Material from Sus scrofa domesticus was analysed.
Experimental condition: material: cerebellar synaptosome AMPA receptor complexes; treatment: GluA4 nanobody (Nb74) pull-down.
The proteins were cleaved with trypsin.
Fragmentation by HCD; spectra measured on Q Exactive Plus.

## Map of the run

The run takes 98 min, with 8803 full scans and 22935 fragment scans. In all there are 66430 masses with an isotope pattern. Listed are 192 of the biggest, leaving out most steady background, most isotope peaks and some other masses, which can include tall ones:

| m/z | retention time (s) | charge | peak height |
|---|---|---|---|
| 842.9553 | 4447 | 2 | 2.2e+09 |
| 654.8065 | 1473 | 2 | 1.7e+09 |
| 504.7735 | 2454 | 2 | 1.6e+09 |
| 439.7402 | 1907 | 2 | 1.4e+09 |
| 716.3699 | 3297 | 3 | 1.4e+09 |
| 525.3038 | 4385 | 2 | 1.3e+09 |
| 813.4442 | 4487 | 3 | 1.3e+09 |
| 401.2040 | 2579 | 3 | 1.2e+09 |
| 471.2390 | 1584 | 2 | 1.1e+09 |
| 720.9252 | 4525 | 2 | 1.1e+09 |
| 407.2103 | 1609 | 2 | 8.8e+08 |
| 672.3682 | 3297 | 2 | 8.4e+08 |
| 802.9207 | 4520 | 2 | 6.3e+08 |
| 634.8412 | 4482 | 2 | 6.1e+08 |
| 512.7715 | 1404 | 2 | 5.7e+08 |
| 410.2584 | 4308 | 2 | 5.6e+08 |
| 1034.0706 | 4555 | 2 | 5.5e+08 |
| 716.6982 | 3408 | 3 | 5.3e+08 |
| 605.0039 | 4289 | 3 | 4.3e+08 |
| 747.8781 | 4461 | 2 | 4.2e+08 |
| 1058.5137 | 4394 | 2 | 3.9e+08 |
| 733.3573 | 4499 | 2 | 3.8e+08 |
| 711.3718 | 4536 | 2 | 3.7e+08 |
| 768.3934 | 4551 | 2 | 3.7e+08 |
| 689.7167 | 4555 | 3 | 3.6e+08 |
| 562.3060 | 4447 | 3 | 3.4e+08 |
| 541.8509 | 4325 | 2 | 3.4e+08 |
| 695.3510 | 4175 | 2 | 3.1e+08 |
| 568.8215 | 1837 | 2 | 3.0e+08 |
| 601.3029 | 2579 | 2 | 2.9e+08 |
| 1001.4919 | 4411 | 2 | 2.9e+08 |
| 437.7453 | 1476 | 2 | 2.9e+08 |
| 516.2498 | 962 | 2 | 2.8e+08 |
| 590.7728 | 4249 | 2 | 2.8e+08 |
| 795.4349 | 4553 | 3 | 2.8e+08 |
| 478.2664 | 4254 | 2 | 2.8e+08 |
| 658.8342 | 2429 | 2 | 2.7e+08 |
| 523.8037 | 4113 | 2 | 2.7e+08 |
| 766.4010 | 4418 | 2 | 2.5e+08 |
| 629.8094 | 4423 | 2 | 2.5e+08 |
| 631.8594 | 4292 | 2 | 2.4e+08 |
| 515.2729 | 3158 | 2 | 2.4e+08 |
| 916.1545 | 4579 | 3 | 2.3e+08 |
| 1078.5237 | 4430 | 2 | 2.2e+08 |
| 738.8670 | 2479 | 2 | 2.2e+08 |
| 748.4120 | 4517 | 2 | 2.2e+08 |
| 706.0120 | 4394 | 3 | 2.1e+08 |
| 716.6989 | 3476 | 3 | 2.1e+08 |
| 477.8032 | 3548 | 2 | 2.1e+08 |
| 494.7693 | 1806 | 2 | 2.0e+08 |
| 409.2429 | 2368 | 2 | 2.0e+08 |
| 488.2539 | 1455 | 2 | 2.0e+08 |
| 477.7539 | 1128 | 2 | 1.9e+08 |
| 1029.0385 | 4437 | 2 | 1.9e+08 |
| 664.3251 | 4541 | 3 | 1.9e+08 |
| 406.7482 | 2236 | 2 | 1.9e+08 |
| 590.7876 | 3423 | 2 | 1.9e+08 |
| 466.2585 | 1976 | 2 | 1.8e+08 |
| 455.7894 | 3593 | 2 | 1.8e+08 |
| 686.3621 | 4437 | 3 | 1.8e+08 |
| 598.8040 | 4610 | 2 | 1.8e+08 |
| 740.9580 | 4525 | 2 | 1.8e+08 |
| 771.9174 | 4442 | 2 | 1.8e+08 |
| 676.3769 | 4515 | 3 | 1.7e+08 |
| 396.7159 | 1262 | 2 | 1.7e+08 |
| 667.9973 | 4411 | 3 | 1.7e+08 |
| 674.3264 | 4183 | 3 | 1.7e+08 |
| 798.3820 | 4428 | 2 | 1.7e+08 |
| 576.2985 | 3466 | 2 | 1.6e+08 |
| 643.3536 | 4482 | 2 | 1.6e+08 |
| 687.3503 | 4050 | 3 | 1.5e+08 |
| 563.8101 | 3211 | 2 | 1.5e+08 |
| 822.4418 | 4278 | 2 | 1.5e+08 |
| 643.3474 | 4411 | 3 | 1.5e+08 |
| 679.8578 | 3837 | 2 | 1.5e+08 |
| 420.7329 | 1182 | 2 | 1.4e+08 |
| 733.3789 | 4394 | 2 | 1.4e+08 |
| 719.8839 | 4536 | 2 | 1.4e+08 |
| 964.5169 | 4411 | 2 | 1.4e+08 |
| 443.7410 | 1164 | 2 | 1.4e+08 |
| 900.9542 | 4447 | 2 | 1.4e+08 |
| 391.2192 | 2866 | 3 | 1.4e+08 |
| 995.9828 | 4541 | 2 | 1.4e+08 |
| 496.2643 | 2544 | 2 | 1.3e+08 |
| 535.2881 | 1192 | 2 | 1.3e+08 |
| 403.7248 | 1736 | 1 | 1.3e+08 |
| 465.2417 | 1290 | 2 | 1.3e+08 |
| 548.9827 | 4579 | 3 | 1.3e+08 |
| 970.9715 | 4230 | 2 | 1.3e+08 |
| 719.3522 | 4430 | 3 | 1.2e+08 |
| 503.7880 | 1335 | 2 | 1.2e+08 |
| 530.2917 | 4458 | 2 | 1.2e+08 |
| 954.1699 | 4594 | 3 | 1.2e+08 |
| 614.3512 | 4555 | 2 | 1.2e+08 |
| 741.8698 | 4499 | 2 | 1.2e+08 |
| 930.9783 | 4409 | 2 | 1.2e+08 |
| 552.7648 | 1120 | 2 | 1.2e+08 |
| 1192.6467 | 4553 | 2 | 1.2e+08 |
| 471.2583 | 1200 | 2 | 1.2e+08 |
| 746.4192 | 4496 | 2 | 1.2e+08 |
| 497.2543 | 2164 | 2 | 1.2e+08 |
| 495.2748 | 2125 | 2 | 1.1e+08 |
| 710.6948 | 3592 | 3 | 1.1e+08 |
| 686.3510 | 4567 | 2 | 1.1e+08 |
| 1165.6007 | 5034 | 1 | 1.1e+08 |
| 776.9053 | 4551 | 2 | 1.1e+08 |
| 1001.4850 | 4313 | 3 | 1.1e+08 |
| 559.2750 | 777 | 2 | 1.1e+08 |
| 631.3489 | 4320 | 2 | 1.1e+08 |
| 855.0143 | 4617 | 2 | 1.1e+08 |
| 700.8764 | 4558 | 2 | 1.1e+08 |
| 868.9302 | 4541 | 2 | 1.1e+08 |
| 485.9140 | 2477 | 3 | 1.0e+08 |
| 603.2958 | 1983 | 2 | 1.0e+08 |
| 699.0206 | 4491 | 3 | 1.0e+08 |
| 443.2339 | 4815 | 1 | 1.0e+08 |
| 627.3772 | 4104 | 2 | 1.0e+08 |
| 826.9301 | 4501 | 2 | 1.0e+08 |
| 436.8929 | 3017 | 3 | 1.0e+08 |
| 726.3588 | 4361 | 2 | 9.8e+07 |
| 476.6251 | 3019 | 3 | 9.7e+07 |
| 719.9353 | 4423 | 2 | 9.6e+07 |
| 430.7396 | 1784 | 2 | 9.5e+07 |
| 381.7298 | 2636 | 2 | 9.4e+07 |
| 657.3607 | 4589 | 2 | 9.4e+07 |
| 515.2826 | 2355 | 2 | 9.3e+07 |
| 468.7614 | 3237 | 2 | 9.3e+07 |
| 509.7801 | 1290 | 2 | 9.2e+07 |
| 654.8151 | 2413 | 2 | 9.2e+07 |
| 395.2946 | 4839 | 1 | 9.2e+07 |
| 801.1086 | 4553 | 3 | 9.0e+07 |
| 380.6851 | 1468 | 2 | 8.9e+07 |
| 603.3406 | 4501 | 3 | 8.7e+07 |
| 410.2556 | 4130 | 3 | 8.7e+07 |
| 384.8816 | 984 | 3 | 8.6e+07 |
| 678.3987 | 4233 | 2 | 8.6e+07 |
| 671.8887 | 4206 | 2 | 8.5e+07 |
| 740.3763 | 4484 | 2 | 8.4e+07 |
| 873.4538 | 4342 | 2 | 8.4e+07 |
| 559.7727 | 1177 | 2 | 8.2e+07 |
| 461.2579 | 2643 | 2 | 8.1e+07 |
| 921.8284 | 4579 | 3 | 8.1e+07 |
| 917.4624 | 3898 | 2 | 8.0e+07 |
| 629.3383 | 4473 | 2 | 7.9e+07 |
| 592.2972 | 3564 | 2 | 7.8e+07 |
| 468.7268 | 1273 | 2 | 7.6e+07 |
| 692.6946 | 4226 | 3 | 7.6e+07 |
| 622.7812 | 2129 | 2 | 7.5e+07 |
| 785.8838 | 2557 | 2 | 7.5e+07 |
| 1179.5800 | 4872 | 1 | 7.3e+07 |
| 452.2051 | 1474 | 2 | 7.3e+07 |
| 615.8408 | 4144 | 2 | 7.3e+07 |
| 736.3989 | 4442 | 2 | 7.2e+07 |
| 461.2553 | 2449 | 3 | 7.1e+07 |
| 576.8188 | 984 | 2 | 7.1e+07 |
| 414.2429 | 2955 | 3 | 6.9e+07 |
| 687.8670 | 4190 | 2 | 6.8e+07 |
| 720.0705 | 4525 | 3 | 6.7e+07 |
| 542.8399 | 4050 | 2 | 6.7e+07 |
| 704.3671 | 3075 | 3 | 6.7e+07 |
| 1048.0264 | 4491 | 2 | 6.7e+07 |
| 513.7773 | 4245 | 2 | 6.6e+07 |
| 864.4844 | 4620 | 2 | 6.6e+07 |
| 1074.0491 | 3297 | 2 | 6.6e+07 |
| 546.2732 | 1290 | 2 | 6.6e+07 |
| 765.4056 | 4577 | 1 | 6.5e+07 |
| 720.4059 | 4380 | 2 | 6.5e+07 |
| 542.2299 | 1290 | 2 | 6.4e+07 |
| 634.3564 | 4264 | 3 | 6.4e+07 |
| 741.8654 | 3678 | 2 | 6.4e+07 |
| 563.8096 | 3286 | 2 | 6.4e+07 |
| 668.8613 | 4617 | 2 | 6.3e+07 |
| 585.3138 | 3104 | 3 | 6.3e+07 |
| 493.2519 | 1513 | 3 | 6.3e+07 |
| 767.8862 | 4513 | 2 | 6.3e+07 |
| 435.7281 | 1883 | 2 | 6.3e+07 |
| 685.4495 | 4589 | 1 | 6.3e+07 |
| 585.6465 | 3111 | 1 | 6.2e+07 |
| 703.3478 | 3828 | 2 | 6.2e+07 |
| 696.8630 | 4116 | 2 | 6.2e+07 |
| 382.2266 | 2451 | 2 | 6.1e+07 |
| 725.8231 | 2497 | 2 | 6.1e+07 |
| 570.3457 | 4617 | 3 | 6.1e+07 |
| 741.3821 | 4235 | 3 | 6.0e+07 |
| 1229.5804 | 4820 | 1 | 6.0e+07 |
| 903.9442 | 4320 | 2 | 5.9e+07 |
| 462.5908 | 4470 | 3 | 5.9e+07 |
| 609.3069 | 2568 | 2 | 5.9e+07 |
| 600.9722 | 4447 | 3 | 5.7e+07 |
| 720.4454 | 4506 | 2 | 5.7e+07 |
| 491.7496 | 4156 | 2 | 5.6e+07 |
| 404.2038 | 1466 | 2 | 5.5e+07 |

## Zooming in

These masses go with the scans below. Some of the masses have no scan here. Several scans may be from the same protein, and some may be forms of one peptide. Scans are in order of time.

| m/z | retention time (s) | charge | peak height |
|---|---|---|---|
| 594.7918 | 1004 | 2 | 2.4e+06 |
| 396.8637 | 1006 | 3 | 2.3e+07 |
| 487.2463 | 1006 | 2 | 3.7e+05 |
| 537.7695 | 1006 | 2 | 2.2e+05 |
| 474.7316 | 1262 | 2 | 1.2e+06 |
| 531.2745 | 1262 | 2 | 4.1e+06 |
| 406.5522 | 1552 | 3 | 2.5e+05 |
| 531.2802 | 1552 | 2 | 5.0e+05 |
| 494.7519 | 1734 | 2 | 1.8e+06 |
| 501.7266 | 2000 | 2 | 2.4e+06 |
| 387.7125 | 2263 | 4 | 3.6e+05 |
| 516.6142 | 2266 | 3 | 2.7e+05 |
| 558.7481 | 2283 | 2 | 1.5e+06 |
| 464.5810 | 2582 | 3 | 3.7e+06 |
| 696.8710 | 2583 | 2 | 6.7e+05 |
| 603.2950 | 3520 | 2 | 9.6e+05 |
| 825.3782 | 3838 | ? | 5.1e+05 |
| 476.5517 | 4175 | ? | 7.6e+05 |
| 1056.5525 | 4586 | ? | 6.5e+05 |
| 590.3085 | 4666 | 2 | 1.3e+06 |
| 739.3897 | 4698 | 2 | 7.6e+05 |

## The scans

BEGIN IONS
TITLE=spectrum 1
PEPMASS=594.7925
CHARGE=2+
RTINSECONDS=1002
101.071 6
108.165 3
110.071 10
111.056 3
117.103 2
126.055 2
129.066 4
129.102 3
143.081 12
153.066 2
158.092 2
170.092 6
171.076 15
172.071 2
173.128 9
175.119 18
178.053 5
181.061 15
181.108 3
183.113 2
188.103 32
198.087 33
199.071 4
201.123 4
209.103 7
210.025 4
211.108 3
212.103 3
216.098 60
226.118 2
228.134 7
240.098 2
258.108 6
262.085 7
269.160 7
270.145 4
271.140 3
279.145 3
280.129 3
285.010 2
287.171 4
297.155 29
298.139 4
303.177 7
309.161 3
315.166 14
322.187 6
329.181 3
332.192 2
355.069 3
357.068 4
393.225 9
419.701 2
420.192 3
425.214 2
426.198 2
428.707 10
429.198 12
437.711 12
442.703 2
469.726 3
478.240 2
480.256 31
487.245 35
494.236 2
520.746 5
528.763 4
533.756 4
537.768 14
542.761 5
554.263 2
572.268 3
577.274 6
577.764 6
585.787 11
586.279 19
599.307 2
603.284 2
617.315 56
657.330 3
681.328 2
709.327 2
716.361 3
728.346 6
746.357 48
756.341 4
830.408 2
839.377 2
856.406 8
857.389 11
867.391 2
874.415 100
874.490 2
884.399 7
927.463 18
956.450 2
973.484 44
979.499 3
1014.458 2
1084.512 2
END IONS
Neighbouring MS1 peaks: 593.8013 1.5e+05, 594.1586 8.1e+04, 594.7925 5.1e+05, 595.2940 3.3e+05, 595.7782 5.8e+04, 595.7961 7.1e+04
Interpretation: NTVQEHSAFR
Match confidence: 99%
Not ruled out: n/a
Source protein: Glutamate receptor (GRIA3, A0A4X1W0Q9)
Peaks accounted for: immonium Q = 101.071, immonium H = 110.071, y1-NH3+ = 158.092, int(TV-CO) = 173.128, y1+ = 175.119, int(TV-H2O) = 183.113, a2+ = 188.103, b2-H2O+ = 198.087, b2-NH3+ = 199.071, int(TV) = 201.123, b2+ = 216.098, int(VQ) = 228.134, int(QE-H2O) = 240.098, int(QE) = 258.108, a3+ = 287.171, b3-H2O+ = 297.155, b3-NH3+ = 298.139, y5++ = 309.161, b3+ = 315.166, y2+ = 322.187, int(TVQ) = 329.181, y3+ = 393.225, b4-H2O+ = 425.214, b4-NH3+ = 426.198, y7-H2O++ = 428.707, y7-NH3++ = 429.198, y7++ = 437.711, y8-H2O++ = 478.240, y4+ = 480.256, y8++ = 487.245, int(VQEH) = 494.236, y9-H2O++ = 528.763, y9++ = 537.768, b5+ = 572.268, precursor-H2O++ = 585.787, precursor-NH3++ = 586.279, y5-H2O+ = 599.307, y5+ = 617.315, a6+ = 681.328, b6+ = 709.327, y6-H2O+ = 728.346, y6+ = 746.357, y7-H2O+ = 856.406, y7-NH3+ = 857.389, b8+ = 867.391, y7+ = 874.415, y8-NH3+ = 956.450, y8+ = 973.484, b9+ = 1014.458

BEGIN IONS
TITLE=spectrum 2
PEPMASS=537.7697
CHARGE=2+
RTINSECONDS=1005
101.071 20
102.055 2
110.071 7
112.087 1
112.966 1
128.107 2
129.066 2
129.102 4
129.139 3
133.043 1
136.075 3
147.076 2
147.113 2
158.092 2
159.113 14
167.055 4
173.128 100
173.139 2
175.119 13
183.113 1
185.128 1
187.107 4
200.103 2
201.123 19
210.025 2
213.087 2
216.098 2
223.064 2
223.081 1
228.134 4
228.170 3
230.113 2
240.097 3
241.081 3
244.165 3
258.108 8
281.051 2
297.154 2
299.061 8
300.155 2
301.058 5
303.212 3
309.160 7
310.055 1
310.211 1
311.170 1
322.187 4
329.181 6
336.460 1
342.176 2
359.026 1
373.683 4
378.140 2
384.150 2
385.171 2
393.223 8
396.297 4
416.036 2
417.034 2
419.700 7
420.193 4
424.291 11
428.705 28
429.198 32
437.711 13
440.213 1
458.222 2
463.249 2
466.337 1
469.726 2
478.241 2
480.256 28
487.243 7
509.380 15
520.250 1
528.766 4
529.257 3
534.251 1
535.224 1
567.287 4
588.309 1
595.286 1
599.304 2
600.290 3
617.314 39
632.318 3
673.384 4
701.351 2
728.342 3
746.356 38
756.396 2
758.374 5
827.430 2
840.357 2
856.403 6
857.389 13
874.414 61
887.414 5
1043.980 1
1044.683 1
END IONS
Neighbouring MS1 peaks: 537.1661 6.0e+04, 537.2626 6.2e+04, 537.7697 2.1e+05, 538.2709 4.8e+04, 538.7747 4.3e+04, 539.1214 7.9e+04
Against scan 1, this peptide measures about 114.05 Da lighter. The two peak together, so the shorter may have broken off the longer in the ion source. The peaks in common include that scan's y3+, y4+, y5+, y5++, y6+, y7+, y7++ and y8++. Shifted by that mass: scan 1's b3+ to 201.123 (b2+ here), b5+ to 458.222 (b4+ here), b6+ to 595.286 (b5+ here).
Interpretation: TVQEHSAFR
Match confidence: 99%
Not ruled out: n/a
Source protein: Glutamate receptor (GRIA3, A0A4X1W0Q9)
Peaks accounted for: immonium Q = 101.071, immonium E = 102.055, immonium H = 110.071, immonium R-NH3 = 112.087, y1-NH3+ = 158.092, a2+ = 173.128, y1+ = 175.119, b2-H2O+ = 183.113, b2+ = 201.123, int(VQ) = 228.134, int(QE-CO) = 230.113, int(QE-H2O) = 240.097, int(QE) = 258.108, y5-H2O++ = 300.155, y5++ = 309.160, b3-H2O+ = 311.170, y2+ = 322.187, b3+ = 329.181, y6++ = 373.683, y3+ = 393.223, y7-H2O++ = 428.705, y7-NH3++ = 429.198, y7++ = 437.711, b4-H2O+ = 440.213, b4+ = 458.222, y8-H2O++ = 478.241, y4+ = 480.256, y8++ = 487.243, precursor-H2O++ = 528.766, precursor-NH3++ = 529.257, a5+ = 567.287, b5+ = 595.286, y5-H2O+ = 599.304, y5-NH3+ = 600.290, y5+ = 617.314, y6-H2O+ = 728.342, y6+ = 746.356, y7-H2O+ = 856.403, y7-NH3+ = 857.389, y7+ = 874.414

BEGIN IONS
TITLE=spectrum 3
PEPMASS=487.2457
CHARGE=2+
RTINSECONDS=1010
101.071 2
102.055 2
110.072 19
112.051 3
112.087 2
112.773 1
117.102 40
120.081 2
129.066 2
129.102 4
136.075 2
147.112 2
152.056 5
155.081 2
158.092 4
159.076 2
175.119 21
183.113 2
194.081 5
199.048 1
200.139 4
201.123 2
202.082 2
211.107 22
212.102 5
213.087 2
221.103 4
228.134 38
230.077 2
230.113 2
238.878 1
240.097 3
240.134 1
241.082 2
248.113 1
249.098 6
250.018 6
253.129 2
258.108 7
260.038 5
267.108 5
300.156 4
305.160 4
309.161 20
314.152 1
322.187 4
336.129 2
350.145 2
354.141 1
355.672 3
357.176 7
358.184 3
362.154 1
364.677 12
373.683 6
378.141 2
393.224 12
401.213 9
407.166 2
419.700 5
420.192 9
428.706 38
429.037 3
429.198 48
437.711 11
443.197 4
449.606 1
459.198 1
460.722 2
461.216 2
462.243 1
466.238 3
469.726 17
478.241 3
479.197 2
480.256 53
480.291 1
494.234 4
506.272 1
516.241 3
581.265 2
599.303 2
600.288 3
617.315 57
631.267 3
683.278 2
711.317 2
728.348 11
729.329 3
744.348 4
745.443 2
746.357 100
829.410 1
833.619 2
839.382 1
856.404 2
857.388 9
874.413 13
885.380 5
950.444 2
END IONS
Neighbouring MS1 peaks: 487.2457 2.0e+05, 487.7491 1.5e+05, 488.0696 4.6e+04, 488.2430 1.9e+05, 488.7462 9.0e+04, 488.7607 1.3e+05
Relative to scan 2, this peptide measures about 101.05 Da lighter. The two peak together, so the shorter may have broken off the longer in the ion source. The peaks in common include that scan's y3+, y4+, y5+, y5++, y6+, y6++, y7+ and y7++. Shifted by that mass: scan 2's b3+ to 228.134 (b2+ here), b4+ to 357.176 (b3+ here), b5+ to 494.234 (b4+ here).
Interpretation: VQEHSAFR
Match confidence: 99%
Not ruled out: n/a
Source protein: Glutamate receptor (GRIA3, A0A4X1W0Q9)
Peaks accounted for: immonium Q = 101.071, immonium E = 102.055, immonium H = 110.072, immonium R-NH3 = 112.087, immonium F = 120.081, y1-NH3+ = 158.092, int(SA) = 159.076, y1+ = 175.119, a2+ = 200.139, b2-NH3+ = 211.107, b2+ = 228.134, int(QE-CO) = 230.113, int(QE-H2O) = 240.097, int(EH-H2O) = 249.098, int(QE) = 258.108, int(EH) = 267.108, y5-H2O++ = 300.156, y2-NH3+ = 305.160, y5++ = 309.161, y2+ = 322.187, int(EHS-H2O) = 336.129, int(EHS) = 354.141, b3+ = 357.176, y6-H2O++ = 364.677, y6++ = 373.683, y3+ = 393.224, y7-H2O++ = 428.706, y7-NH3++ = 429.198, y7++ = 437.711, y4-H2O+ = 462.243, a4+ = 466.238, precursor-H2O++ = 478.241, y4+ = 480.256, b4+ = 494.234, b5+ = 581.265, y5-H2O+ = 599.303, y5-NH3+ = 600.288, y5+ = 617.315, y6-H2O+ = 728.348, y6-NH3+ = 729.329, y6+ = 746.357, y7-H2O+ = 856.404, y7-NH3+ = 857.388, y7+ = 874.413

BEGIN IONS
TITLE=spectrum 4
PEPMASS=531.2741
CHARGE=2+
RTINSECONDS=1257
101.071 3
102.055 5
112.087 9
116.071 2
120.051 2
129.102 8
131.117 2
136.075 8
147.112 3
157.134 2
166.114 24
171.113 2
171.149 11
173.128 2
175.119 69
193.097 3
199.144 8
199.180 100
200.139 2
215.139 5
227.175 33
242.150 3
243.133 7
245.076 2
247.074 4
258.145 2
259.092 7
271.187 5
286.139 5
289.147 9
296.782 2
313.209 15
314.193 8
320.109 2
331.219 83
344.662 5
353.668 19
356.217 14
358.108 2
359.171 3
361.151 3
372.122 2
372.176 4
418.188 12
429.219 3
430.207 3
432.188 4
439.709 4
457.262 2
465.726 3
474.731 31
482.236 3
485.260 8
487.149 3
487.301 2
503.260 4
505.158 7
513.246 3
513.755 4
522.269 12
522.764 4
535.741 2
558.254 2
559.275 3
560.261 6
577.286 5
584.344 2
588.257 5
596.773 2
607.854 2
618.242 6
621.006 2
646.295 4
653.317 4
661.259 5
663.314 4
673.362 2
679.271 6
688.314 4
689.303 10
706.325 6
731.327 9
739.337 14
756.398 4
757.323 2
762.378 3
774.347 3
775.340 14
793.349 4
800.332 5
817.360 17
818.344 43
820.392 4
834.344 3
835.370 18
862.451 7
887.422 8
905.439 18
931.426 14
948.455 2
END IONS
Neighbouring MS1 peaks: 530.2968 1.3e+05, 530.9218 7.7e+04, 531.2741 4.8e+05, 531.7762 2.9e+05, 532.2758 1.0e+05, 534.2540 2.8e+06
Interpretation: IIEEMDRR
Match confidence: 99%
Not ruled out: n/a
Source protein: Glutamate receptor (GRIA3, A0A4X1W0Q9)
Peaks accounted for: immonium E = 102.055, immonium R-NH3 = 112.087, y1+ = 175.119, a2+ = 199.180, int(IE-CO) = 215.139, b2+ = 227.175, int(IE) = 243.133, int(MD) = 247.074, int(EE) = 259.092, y4++ = 289.147, y2-H2O+ = 313.209, y2-NH3+ = 314.193, y2+ = 331.219, y5-H2O++ = 344.662, y5++ = 353.668, b3+ = 356.217, int(IEE) = 372.176, y6++ = 418.188, y3-NH3+ = 429.219, a4+ = 457.262, y7-H2O++ = 465.726, y7++ = 474.731, b4+ = 485.260, int(EEMD) = 505.158, precursor-H2O++ = 522.269, precursor-NH3++ = 522.764, y4-H2O+ = 559.275, y4-NH3+ = 560.261, y4+ = 577.286, y5-H2O+ = 688.314, y5-NH3+ = 689.303, y5+ = 706.325, b6+ = 731.327, y6-H2O+ = 817.360, y6-NH3+ = 818.344, y6+ = 835.370, b7+ = 887.422, y7-NH3+ = 931.426, y7+ = 948.455

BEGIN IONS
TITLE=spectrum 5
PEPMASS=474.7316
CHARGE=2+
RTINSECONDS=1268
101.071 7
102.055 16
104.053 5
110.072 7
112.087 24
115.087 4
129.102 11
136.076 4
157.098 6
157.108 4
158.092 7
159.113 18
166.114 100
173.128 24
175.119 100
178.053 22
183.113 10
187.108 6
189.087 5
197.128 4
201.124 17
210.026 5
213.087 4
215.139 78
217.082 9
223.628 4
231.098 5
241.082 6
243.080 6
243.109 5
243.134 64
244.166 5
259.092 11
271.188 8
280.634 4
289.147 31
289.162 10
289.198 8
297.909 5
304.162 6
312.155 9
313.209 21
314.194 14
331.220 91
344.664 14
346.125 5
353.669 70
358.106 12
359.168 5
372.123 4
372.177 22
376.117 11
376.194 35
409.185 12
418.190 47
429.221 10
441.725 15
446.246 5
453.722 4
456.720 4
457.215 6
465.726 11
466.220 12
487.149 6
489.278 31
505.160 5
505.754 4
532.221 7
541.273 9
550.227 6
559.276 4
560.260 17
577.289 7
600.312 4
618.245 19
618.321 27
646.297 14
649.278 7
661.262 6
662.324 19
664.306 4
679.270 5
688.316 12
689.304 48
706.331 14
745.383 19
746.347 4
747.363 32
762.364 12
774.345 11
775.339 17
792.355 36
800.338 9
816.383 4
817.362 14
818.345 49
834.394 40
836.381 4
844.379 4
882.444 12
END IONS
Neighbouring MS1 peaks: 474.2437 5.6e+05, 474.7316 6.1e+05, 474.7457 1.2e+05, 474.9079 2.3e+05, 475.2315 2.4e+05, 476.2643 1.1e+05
Against scan 4, the neutral mass is about 113.08 Da lighter. The two peak together, so the shorter may have broken off the longer in the ion source. The peaks in common include scan 4's y1+, y2+, y4+, y4++, y5+, y5++ and y6++. Shifted by that mass: that scan's b3+ to 243.134 (b2+ here), b4+ to 372.177 (b3+ here), b6+ to 618.245 (b5+ here), b7+ to 774.345 (b6+ here).
Interpretation: IEEMDRR
Match confidence: 99%
Not ruled out: n/a
Source protein: Glutamate receptor (GRIA3, A0A4X1W0Q9)
Peaks accounted for: immonium E = 102.055, immonium M = 104.053, immonium R-NH3 = 112.087, y1-H2O+ = 157.108, y1-NH3+ = 158.092, y1+ = 175.119, a2+ = 215.139, int(EE-CO) = 231.098, int(EE-H2O) = 241.082, b2+ = 243.134, int(EE) = 259.092, y4-NH3++ = 280.634, y4++ = 289.147, y2-H2O+ = 313.209, y2-NH3+ = 314.194, y2+ = 331.220, y5-H2O++ = 344.664, y5++ = 353.669, int(EMD-H2O) = 358.106, b3+ = 372.177, int(EMD) = 376.117, y6-H2O++ = 409.185, y6++ = 418.190, y3-NH3+ = 429.221, y3+ = 446.246, precursor-H2O++ = 465.726, precursor-NH3++ = 466.220, int(EEMD) = 505.160, int(EMDR) = 532.221, y4-H2O+ = 559.276, y4-NH3+ = 560.260, y4+ = 577.289, b5+ = 618.245, y5-H2O+ = 688.316, y5-NH3+ = 689.304, y5+ = 706.331, a6+ = 746.347, b6+ = 774.345, y6-H2O+ = 817.362, y6-NH3+ = 818.345

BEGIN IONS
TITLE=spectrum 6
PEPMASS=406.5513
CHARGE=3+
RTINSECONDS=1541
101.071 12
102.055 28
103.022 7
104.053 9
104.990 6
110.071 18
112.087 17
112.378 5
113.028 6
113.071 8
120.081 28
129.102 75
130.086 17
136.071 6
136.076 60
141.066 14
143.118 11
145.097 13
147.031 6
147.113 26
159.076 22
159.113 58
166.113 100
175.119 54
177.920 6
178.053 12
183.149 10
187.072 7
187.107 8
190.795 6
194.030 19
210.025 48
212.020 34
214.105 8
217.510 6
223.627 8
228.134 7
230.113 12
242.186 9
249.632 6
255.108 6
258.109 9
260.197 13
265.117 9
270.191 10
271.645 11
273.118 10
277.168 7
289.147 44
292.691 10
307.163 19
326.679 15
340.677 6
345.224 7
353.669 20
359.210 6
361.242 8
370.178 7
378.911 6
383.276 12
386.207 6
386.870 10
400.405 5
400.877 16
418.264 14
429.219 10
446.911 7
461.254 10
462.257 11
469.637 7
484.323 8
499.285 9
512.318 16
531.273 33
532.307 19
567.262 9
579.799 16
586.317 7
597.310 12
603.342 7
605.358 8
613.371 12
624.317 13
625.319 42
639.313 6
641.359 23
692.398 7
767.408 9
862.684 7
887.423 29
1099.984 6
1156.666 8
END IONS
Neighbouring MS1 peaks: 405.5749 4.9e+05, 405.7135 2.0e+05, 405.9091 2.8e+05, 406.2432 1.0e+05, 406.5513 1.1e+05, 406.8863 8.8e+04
Relative to scan 4, the neutral mass is about 156.10 Da heavier. Recurring here: scan 4's y1+, y4++ and y5++. Shifted by that mass: that scan's b2+ to 383.276 (b3+ here), b3+ to 512.318 (b4+ here), b4+ to 641.359 (b5+ here), b6+ to 887.423 (b7+ here).
Interpretation: RIIEEMDRR
Match confidence: 99%
Not ruled out: n/a
Source protein: Glutamate receptor (GRIA3, A0A4X1W0Q9)
Peaks accounted for: immonium E = 102.055, immonium M = 104.053, immonium R-NH3 = 112.087, y2++ = 166.113, y1+ = 175.119, y3++ = 223.627, b2+ = 270.191, y4++ = 289.147, y5++ = 353.669, b3+ = 383.276, precursor-NH3+++ = 400.877, y3-NH3+ = 429.219, a4+ = 484.323, b4+ = 512.318, y8++ = 531.273, b5+ = 641.359, b7+ = 887.423

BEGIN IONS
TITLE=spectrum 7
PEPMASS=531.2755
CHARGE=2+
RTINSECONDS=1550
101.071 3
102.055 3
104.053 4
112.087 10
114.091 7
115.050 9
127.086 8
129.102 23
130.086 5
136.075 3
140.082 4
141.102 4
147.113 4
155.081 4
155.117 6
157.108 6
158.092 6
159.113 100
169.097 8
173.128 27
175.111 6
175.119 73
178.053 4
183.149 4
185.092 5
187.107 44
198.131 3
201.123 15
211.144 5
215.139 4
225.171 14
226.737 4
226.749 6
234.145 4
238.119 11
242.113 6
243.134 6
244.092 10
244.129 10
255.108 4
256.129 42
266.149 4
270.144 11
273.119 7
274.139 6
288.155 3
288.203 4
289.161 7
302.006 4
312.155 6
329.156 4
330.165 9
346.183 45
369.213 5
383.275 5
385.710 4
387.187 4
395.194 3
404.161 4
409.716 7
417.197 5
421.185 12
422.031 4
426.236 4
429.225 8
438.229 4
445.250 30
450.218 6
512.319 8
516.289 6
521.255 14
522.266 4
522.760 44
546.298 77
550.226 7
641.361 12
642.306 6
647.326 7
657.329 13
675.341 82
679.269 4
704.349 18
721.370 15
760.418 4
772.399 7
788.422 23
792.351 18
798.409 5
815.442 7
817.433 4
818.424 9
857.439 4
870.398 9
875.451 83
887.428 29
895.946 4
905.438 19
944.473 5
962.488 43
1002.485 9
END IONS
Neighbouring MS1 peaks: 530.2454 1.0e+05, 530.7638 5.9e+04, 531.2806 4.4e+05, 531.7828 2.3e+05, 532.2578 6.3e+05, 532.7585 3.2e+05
Compared with scan 6, this peptide measures about 156.10 Da lighter. Shared peaks include that scan's b3+, b4+, b5+, b7+ and y1+.
Interpretation: RIIEEMDR
Match confidence: 99%
Not ruled out: n/a
Source protein: Glutamate receptor (GRIA3, A0A4X1W0Q9)
Peaks accounted for: immonium E = 102.055, immonium M = 104.053, immonium R-NH3 = 112.087, y1-H2O+ = 157.108, y1-NH3+ = 158.092, y1+ = 175.119, y2-NH3+ = 273.119, b3+ = 383.275, y3-NH3+ = 404.161, y3+ = 421.185, b4+ = 512.319, precursor-H2O++ = 522.266, precursor-NH3++ = 522.760, y4+ = 550.226, b5+ = 641.361, y5+ = 679.269, b6+ = 772.399, y6+ = 792.351, b7-NH3+ = 870.398, b7+ = 887.428, y7+ = 905.438

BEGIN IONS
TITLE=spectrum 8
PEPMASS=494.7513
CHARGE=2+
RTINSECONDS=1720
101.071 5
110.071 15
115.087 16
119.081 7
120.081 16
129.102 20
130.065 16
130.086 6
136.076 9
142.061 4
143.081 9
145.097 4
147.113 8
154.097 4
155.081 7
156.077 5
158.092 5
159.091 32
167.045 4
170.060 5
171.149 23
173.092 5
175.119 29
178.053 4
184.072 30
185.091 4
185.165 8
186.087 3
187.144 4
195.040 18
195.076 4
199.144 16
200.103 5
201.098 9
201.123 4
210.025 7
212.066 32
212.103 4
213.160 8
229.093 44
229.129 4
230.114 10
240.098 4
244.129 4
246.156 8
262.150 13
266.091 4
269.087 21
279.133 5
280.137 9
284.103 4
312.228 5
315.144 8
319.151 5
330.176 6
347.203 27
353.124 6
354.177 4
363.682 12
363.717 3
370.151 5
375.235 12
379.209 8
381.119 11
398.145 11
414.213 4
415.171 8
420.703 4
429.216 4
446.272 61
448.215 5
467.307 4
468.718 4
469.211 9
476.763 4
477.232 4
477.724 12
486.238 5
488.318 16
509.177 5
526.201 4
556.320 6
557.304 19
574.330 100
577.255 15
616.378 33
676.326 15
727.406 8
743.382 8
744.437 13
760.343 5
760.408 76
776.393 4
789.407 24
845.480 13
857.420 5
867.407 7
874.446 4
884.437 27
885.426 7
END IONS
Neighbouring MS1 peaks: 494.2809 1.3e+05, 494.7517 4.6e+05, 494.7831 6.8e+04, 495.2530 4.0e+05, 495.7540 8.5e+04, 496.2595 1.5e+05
Interpretation: NNWQVTAR
Match confidence: 99%
Not ruled out: n/a
Source protein: Glutamate receptor (GRIA3, A0A4X1W0Q9)
Peaks accounted for: immonium Q = 101.071, int(TA-CO) = 145.097, int(TA-H2O) = 155.081, y1-NH3+ = 158.092, immonium W = 159.091, int(TA) = 173.092, y1+ = 175.119, a2+ = 201.098, int(VT) = 201.123, b2-NH3+ = 212.066, b2+ = 229.093, y2-NH3+ = 229.129, y2+ = 246.156, int(WQ) = 315.144, y3-NH3+ = 330.176, y3+ = 347.203, b3-NH3+ = 398.145, int(WQV) = 414.213, b3+ = 415.171, y7-NH3++ = 429.216, y4+ = 446.272, precursor-NH3++ = 486.238, b4-NH3+ = 526.201, y5-H2O+ = 556.320, y5-NH3+ = 557.304, y5+ = 574.330, y6-NH3+ = 743.382, y6+ = 760.408, y7-NH3+ = 857.420, y7+ = 874.446

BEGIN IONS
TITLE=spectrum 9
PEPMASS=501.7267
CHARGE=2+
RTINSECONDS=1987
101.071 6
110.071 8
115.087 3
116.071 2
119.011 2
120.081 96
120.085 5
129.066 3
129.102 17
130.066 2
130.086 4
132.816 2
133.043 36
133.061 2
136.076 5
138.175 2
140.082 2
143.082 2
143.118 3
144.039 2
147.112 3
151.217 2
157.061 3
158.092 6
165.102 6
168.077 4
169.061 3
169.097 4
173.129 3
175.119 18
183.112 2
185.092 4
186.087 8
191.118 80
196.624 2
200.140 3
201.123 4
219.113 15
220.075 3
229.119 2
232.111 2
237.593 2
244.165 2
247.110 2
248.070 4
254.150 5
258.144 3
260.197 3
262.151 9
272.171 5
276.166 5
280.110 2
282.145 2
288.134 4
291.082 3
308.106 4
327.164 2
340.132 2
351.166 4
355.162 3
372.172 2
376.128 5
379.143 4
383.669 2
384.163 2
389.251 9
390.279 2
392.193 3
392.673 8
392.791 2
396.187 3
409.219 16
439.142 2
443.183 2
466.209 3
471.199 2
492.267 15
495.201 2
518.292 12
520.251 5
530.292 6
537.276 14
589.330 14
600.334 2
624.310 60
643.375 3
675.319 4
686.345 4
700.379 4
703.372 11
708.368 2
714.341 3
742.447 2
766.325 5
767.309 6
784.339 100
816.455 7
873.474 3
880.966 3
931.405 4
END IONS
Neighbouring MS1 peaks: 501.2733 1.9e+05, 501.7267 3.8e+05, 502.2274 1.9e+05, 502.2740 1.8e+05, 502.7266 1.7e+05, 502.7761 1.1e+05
Interpretation: AFC[Carbamidomethyl]SQFSR
Match confidence: 99%
Not ruled out: n/a
Source protein: Glutamate receptor (GRIA3, A0A4X1W0Q9)
Peaks accounted for: immonium Q = 101.071, immonium F = 120.081, immonium C(cam) = 133.043, y1-NH3+ = 158.092, y1+ = 175.119, a2+ = 191.118, b2+ = 219.113, int(C[Carbamidomethyl]S-CO) = 220.075, int(C[Carbamidomethyl]S) = 248.070, y2+ = 262.151, int(FC[Carbamidomethyl]-CO) = 280.110, int(FC[Carbamidomethyl]) = 308.106, int(C[Carbamidomethyl]SQ) = 376.128, b3+ = 379.143, y6-H2O++ = 383.669, y6-NH3++ = 384.163, y3-NH3+ = 392.193, y6++ = 392.673, y3+ = 409.219, y7++ = 466.209, y4-NH3+ = 520.251, y4+ = 537.276, y5+ = 624.310, y6-H2O+ = 766.325, y6-NH3+ = 767.309, y6+ = 784.339, y7+ = 931.405

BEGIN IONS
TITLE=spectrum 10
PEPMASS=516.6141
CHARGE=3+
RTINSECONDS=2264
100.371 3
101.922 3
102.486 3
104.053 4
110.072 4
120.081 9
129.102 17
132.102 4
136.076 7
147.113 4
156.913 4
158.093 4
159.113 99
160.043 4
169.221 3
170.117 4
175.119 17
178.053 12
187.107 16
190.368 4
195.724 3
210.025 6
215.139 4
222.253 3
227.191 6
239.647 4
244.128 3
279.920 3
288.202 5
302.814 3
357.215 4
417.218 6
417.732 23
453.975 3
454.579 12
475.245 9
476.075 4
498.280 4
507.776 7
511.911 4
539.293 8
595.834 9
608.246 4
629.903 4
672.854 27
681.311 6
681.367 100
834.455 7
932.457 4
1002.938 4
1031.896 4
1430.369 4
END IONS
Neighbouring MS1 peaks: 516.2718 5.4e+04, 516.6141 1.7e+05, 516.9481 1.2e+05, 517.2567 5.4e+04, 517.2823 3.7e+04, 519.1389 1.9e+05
Interpretation: SVGNIKDVQEFRR
Match confidence: 99%
Not ruled out: n/a
Source protein: Glutamate receptor (GRIA3, A0A4X1W0Q9)
Peaks accounted for: immonium F = 120.081, y1-NH3+ = 158.093, a2+ = 159.113, y1+ = 175.119, b2+ = 187.107, y3++ = 239.647, b3+ = 244.128, int(IKD) = 357.215, y6++ = 417.732, y11+++ = 454.579, y7++ = 475.245, y8++ = 539.293, y9++ = 595.834, y11-NH3++ = 672.854, y11++ = 681.367, y6+ = 834.455, y7-NH3+ = 932.457

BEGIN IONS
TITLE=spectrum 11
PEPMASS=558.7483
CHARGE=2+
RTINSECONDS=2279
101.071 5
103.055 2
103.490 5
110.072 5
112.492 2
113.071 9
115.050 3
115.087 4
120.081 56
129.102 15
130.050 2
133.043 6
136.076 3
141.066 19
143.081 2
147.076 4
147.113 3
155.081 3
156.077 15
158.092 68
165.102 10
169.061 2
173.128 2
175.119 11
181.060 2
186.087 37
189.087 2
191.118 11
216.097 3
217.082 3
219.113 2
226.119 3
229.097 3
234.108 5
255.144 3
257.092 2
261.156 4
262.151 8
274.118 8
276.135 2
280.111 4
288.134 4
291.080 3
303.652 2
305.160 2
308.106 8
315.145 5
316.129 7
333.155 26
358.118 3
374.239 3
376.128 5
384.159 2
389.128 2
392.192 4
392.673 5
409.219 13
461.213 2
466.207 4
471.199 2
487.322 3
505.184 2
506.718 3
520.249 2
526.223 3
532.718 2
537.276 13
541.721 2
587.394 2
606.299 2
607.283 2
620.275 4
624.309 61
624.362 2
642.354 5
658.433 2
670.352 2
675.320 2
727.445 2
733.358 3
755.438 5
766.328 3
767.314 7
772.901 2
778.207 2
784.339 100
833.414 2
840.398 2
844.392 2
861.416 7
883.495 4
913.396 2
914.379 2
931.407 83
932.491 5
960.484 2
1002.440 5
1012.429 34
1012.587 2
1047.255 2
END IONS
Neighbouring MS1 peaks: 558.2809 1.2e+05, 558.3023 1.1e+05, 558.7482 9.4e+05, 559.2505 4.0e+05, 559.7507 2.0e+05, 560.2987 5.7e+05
Against scan 9, this peptide measures about 114.04 Da heavier. Shared peaks include scan 9's y2+, y3+, y4+, y5+, y6+, y6++, y7+ and y7++. Moved by the same mass: scan 9's b2+ to 333.155 (b3+ here).
Interpretation: NAFC[Carbamidomethyl]SQFSR
Match confidence: 99%
Not ruled out: n/a
Source protein: Glutamate receptor (GRIA3, A0A4X1W0Q9)
Peaks accounted for: immonium Q = 101.071, immonium F = 120.081, immonium C(cam) = 133.043, a2+ = 158.092, b2-NH3+ = 169.061, y1+ = 175.119, b2+ = 186.087, int(AF-CO) = 191.118, int(SQ) = 216.097, int(AF) = 219.113, y2+ = 262.151, int(QF) = 276.135, int(FC[Carbamidomethyl]-CO) = 280.111, y5-H2O++ = 303.652, a3+ = 305.160, int(FC[Carbamidomethyl]) = 308.106, b3-H2O+ = 315.145, b3-NH3+ = 316.129, b3+ = 333.155, int(C[Carbamidomethyl]SQ-H2O) = 358.118, int(C[Carbamidomethyl]SQ) = 376.128, y6-NH3++ = 384.159, y3-NH3+ = 392.192, y6++ = 392.673, y3+ = 409.219, y7++ = 466.207, y4-NH3+ = 520.249, y4+ = 537.276, y5-H2O+ = 606.299, y5-NH3+ = 607.283, y5+ = 624.309, y6-H2O+ = 766.328, y6-NH3+ = 767.314, y6+ = 784.339, y7-H2O+ = 913.396, y7-NH3+ = 914.379, y7+ = 931.407, y8+ = 1002.440

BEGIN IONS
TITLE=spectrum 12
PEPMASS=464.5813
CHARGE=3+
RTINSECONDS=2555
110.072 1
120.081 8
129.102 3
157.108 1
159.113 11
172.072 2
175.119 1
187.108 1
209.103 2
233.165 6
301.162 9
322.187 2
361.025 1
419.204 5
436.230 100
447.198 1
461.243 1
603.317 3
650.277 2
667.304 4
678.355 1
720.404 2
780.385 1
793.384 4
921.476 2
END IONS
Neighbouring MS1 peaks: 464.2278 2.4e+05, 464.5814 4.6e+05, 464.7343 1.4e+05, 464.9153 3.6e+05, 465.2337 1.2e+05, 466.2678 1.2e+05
Relative to scan 10, the neutral mass is about 156.10 Da lighter. Shared peaks include that scan's b2+ and y1+. Shifted by that mass, divided by the ion's charge: scan 10's y6+ to 678.355 (y5+ here), y8++ to 461.243 (y7++ here), y11++ to 603.317 (y10++ here).
Interpretation: SVGNIKDVQEFR
Match confidence: 99%
Not ruled out: n/a
Source protein: Glutamate receptor (GRIA3, A0A4X1W0Q9)
Peaks accounted for: immonium F = 120.081, y1-H2O+ = 157.108, a2+ = 159.113, y1+ = 175.119, b2+ = 187.108, y2+ = 322.187, y7++ = 461.243, y10++ = 603.317, y5+ = 678.355, y6+ = 793.384, y7+ = 921.476

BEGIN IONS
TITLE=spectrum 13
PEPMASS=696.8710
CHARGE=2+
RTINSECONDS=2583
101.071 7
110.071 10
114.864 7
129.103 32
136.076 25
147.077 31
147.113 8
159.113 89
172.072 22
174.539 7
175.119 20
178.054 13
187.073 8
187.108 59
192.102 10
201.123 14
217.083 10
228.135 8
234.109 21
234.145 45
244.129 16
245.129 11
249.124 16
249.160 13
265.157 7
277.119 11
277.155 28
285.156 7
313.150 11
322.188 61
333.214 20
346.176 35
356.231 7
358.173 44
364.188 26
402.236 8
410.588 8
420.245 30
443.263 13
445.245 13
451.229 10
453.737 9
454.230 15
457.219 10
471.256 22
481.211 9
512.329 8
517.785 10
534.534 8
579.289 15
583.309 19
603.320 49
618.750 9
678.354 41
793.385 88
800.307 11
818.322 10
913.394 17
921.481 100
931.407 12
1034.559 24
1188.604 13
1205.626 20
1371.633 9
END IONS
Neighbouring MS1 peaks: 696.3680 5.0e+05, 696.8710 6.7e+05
Interpretation: SVGNIKDVQEFR as its M+1 isotope
Match confidence: 99%
Not ruled out: n/a
Source protein: Glutamate receptor (GRIA3, A0A4X1W0Q9)
Peaks accounted for: immonium Q = 101.071, a2+ = 159.113, int(GN) = 172.072, y1+ = 175.119, b2+ = 187.108, int(NI) = 228.135, b3+ = 244.129, int(EF-CO) = 249.124, int(EF) = 277.119, int(GNI) = 285.156, y2+ = 322.188, int(NIK) = 356.231, b4+ = 358.173, a5+ = 443.263, y3+ = 451.229, b5-NH3+ = 454.230, b5+ = 471.256, y8++ = 517.785, y4+ = 579.289, y10++ = 603.320, y5+ = 678.354, y6+ = 793.385, y7+ = 921.481, y8+ = 1034.559, y10-NH3+ = 1188.604, y10+ = 1205.626

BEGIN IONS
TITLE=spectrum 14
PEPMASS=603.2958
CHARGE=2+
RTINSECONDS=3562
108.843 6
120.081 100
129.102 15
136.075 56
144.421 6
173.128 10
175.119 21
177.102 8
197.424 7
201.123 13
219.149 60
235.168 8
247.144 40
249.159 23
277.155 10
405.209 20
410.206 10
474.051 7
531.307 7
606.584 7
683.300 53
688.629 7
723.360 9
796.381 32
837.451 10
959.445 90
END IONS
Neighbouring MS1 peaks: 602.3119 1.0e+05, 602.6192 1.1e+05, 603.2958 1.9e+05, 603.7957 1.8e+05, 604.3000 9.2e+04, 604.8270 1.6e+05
Interpretation: FVYLYDTER
Match confidence: 99%
Not ruled out: n/a
Source protein: Glutamate receptor (GRIA3, A0A4X1W0Q9)
Peaks accounted for: immonium F = 120.081, immonium Y = 136.075, y1+ = 175.119, a2+ = 219.149, b2+ = 247.144, int(YL-CO) = 249.159, int(YL) = 277.155, y3+ = 405.209, b3+ = 410.206, y5+ = 683.300, y6+ = 796.381, y7+ = 959.445

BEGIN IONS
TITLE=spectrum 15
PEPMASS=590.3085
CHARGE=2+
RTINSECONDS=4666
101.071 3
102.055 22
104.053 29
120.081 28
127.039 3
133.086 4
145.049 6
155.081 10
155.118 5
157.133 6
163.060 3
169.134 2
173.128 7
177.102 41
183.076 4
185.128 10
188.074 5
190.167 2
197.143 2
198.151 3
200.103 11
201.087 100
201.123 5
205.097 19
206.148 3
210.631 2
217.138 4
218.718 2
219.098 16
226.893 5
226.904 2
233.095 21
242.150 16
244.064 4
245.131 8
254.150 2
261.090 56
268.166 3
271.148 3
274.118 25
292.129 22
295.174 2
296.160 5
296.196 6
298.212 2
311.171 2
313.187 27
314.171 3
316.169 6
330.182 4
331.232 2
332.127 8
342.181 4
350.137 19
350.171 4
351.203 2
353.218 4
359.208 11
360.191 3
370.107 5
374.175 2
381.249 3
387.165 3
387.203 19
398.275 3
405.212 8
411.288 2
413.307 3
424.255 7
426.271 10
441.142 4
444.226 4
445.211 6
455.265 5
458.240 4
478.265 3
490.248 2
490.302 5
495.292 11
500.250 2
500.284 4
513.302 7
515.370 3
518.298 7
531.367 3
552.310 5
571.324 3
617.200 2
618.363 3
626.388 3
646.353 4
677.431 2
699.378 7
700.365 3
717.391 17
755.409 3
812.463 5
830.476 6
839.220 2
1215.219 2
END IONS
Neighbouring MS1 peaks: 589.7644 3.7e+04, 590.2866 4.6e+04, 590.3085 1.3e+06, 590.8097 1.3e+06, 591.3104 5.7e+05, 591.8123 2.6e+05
Interpretation: GFSILQAIMEA
Match confidence: 99%
Not ruled out: n/a
Source protein: Glutamate receptor (GRIA3, A0A4X1W0Q9)
Peaks accounted for: immonium Q = 101.071, immonium E = 102.055, immonium M = 104.053, immonium F = 120.081, int(AI-CO) = 157.133, int(SI-CO) = 173.128, a2+ = 177.102, int(AI) = 185.128, int(QA) = 200.103, y2-H2O+ = 201.087, int(SI) = 201.123, b2+ = 205.097, int(IM-CO) = 217.138, y2+ = 219.098, int(ME-CO) = 233.095, int(LQ) = 242.150, int(IM) = 245.131, int(ME) = 261.090, b3-H2O+ = 274.118, b3+ = 292.129, int(LQA) = 313.187, int(AIM) = 316.169, y3-H2O+ = 332.127, y3+ = 350.137, int(IME) = 374.175, b4-H2O+ = 387.203, b4+ = 405.212, int(ILQA) = 426.271, int(QAIM) = 444.226, y4-H2O+ = 445.211, a5+ = 490.302, b5-H2O+ = 500.284, b5+ = 518.298, a6+ = 618.363, b6+ = 646.353, b7-H2O+ = 699.378, b7-NH3+ = 700.365, b7+ = 717.391, b8-H2O+ = 812.463, b8+ = 830.476

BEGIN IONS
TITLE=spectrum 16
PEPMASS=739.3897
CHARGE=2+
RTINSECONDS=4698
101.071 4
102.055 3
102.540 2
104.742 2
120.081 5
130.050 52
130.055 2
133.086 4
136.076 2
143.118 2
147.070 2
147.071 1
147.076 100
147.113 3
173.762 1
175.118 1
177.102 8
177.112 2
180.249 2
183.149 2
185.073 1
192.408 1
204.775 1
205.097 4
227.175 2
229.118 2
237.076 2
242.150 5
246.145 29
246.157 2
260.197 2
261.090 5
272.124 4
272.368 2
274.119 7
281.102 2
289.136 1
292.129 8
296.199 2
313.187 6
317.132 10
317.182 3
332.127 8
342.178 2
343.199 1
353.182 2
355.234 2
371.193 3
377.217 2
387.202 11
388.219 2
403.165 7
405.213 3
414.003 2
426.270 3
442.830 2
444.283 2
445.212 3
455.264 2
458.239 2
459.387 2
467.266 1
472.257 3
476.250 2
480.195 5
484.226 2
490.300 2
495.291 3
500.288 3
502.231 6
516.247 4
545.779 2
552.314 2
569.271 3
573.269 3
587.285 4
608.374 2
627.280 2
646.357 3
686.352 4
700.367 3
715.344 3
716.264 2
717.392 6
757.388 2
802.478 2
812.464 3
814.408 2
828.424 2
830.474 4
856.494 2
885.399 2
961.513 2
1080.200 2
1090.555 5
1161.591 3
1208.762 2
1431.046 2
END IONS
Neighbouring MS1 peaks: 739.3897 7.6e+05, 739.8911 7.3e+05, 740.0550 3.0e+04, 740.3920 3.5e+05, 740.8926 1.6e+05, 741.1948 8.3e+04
Against scan 15, the neutral mass is about 298.16 Da heavier. Shared peaks include that scan's b2+, b3+, b4+, b6+, b7+ and b8+.
Interpretation: GFSILQAIMEAAVQ
Match confidence: 99%
Not ruled out: n/a
Source protein: Glutamate receptor (GRIA3, A0A4X1W0Q9)
Peaks accounted for: immonium Q = 101.071, immonium E = 102.055, immonium F = 120.081, y1-NH3+ = 130.050, y1+ = 147.076, a2+ = 177.102, b2+ = 205.097, int(IL) = 227.175, y2-NH3+ = 229.118, int(LQ) = 242.150, y2+ = 246.145, int(ME) = 261.090, int(EAA) = 272.124, b3-H2O+ = 274.119, b3+ = 292.129, int(LQA) = 313.187, y3+ = 317.182, int(MEA) = 332.127, int(ILQ) = 355.234, y4-NH3+ = 371.193, a4+ = 377.217, b4-H2O+ = 387.202, y4+ = 388.219, int(MEAA) = 403.165, b4+ = 405.213, int(ILQA) = 426.270, int(AIME) = 445.212, b5-H2O+ = 500.288, b6+ = 646.357, b7-NH3+ = 700.367, b7+ = 717.392, a8+ = 802.478, b8-H2O+ = 812.464, y8-H2O+ = 814.408, b8+ = 830.474, b9+ = 961.513, b10+ = 1090.555, b11+ = 1161.591

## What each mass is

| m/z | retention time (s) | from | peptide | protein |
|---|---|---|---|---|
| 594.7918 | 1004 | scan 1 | NTVQEHSAFR | GRIA3 |
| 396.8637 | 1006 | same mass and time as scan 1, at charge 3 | NTVQEHSAFR | GRIA3 |
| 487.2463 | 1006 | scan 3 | VQEHSAFR | GRIA3 |
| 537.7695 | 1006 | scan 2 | TVQEHSAFR | GRIA3 |
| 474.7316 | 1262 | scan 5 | IEEMDRR | GRIA3 |
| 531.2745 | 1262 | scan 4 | IIEEMDRR | GRIA3 |
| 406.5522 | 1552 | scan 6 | RIIEEMDRR | GRIA3 |
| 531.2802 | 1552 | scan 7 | RIIEEMDR | GRIA3 |
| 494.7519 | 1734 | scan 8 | NNWQVTAR | GRIA3 |
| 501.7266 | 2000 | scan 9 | AFC[Carbamidomethyl]SQFSR | GRIA3 |
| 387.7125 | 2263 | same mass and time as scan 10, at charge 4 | SVGNIKDVQEFRR | GRIA3 |
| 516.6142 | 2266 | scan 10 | SVGNIKDVQEFRR | GRIA3 |
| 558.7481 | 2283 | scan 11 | NAFC[Carbamidomethyl]SQFSR | GRIA3 |
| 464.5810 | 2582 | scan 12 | SVGNIKDVQEFR | GRIA3 |
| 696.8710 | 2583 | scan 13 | SVGNIKDVQEFR as its M+1 isotope | GRIA3 |
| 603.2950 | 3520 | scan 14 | FVYLYDTER | GRIA3 |
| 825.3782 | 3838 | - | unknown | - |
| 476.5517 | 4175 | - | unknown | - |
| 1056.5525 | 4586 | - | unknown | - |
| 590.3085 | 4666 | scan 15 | GFSILQAIMEA | GRIA3 |
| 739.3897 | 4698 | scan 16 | GFSILQAIMEAAVQ | GRIA3 |

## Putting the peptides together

- Scans 1, 2, 3, 4, 5, 6, 7, 8, 9, 10, 11, 12, 13, 14, 15 and 16: 15 peptides of Glutamate receptor (GRIA3, A0A4X1W0Q9). These scans cover residues 43-52, 88-96 and 161-212 of its 894 residues.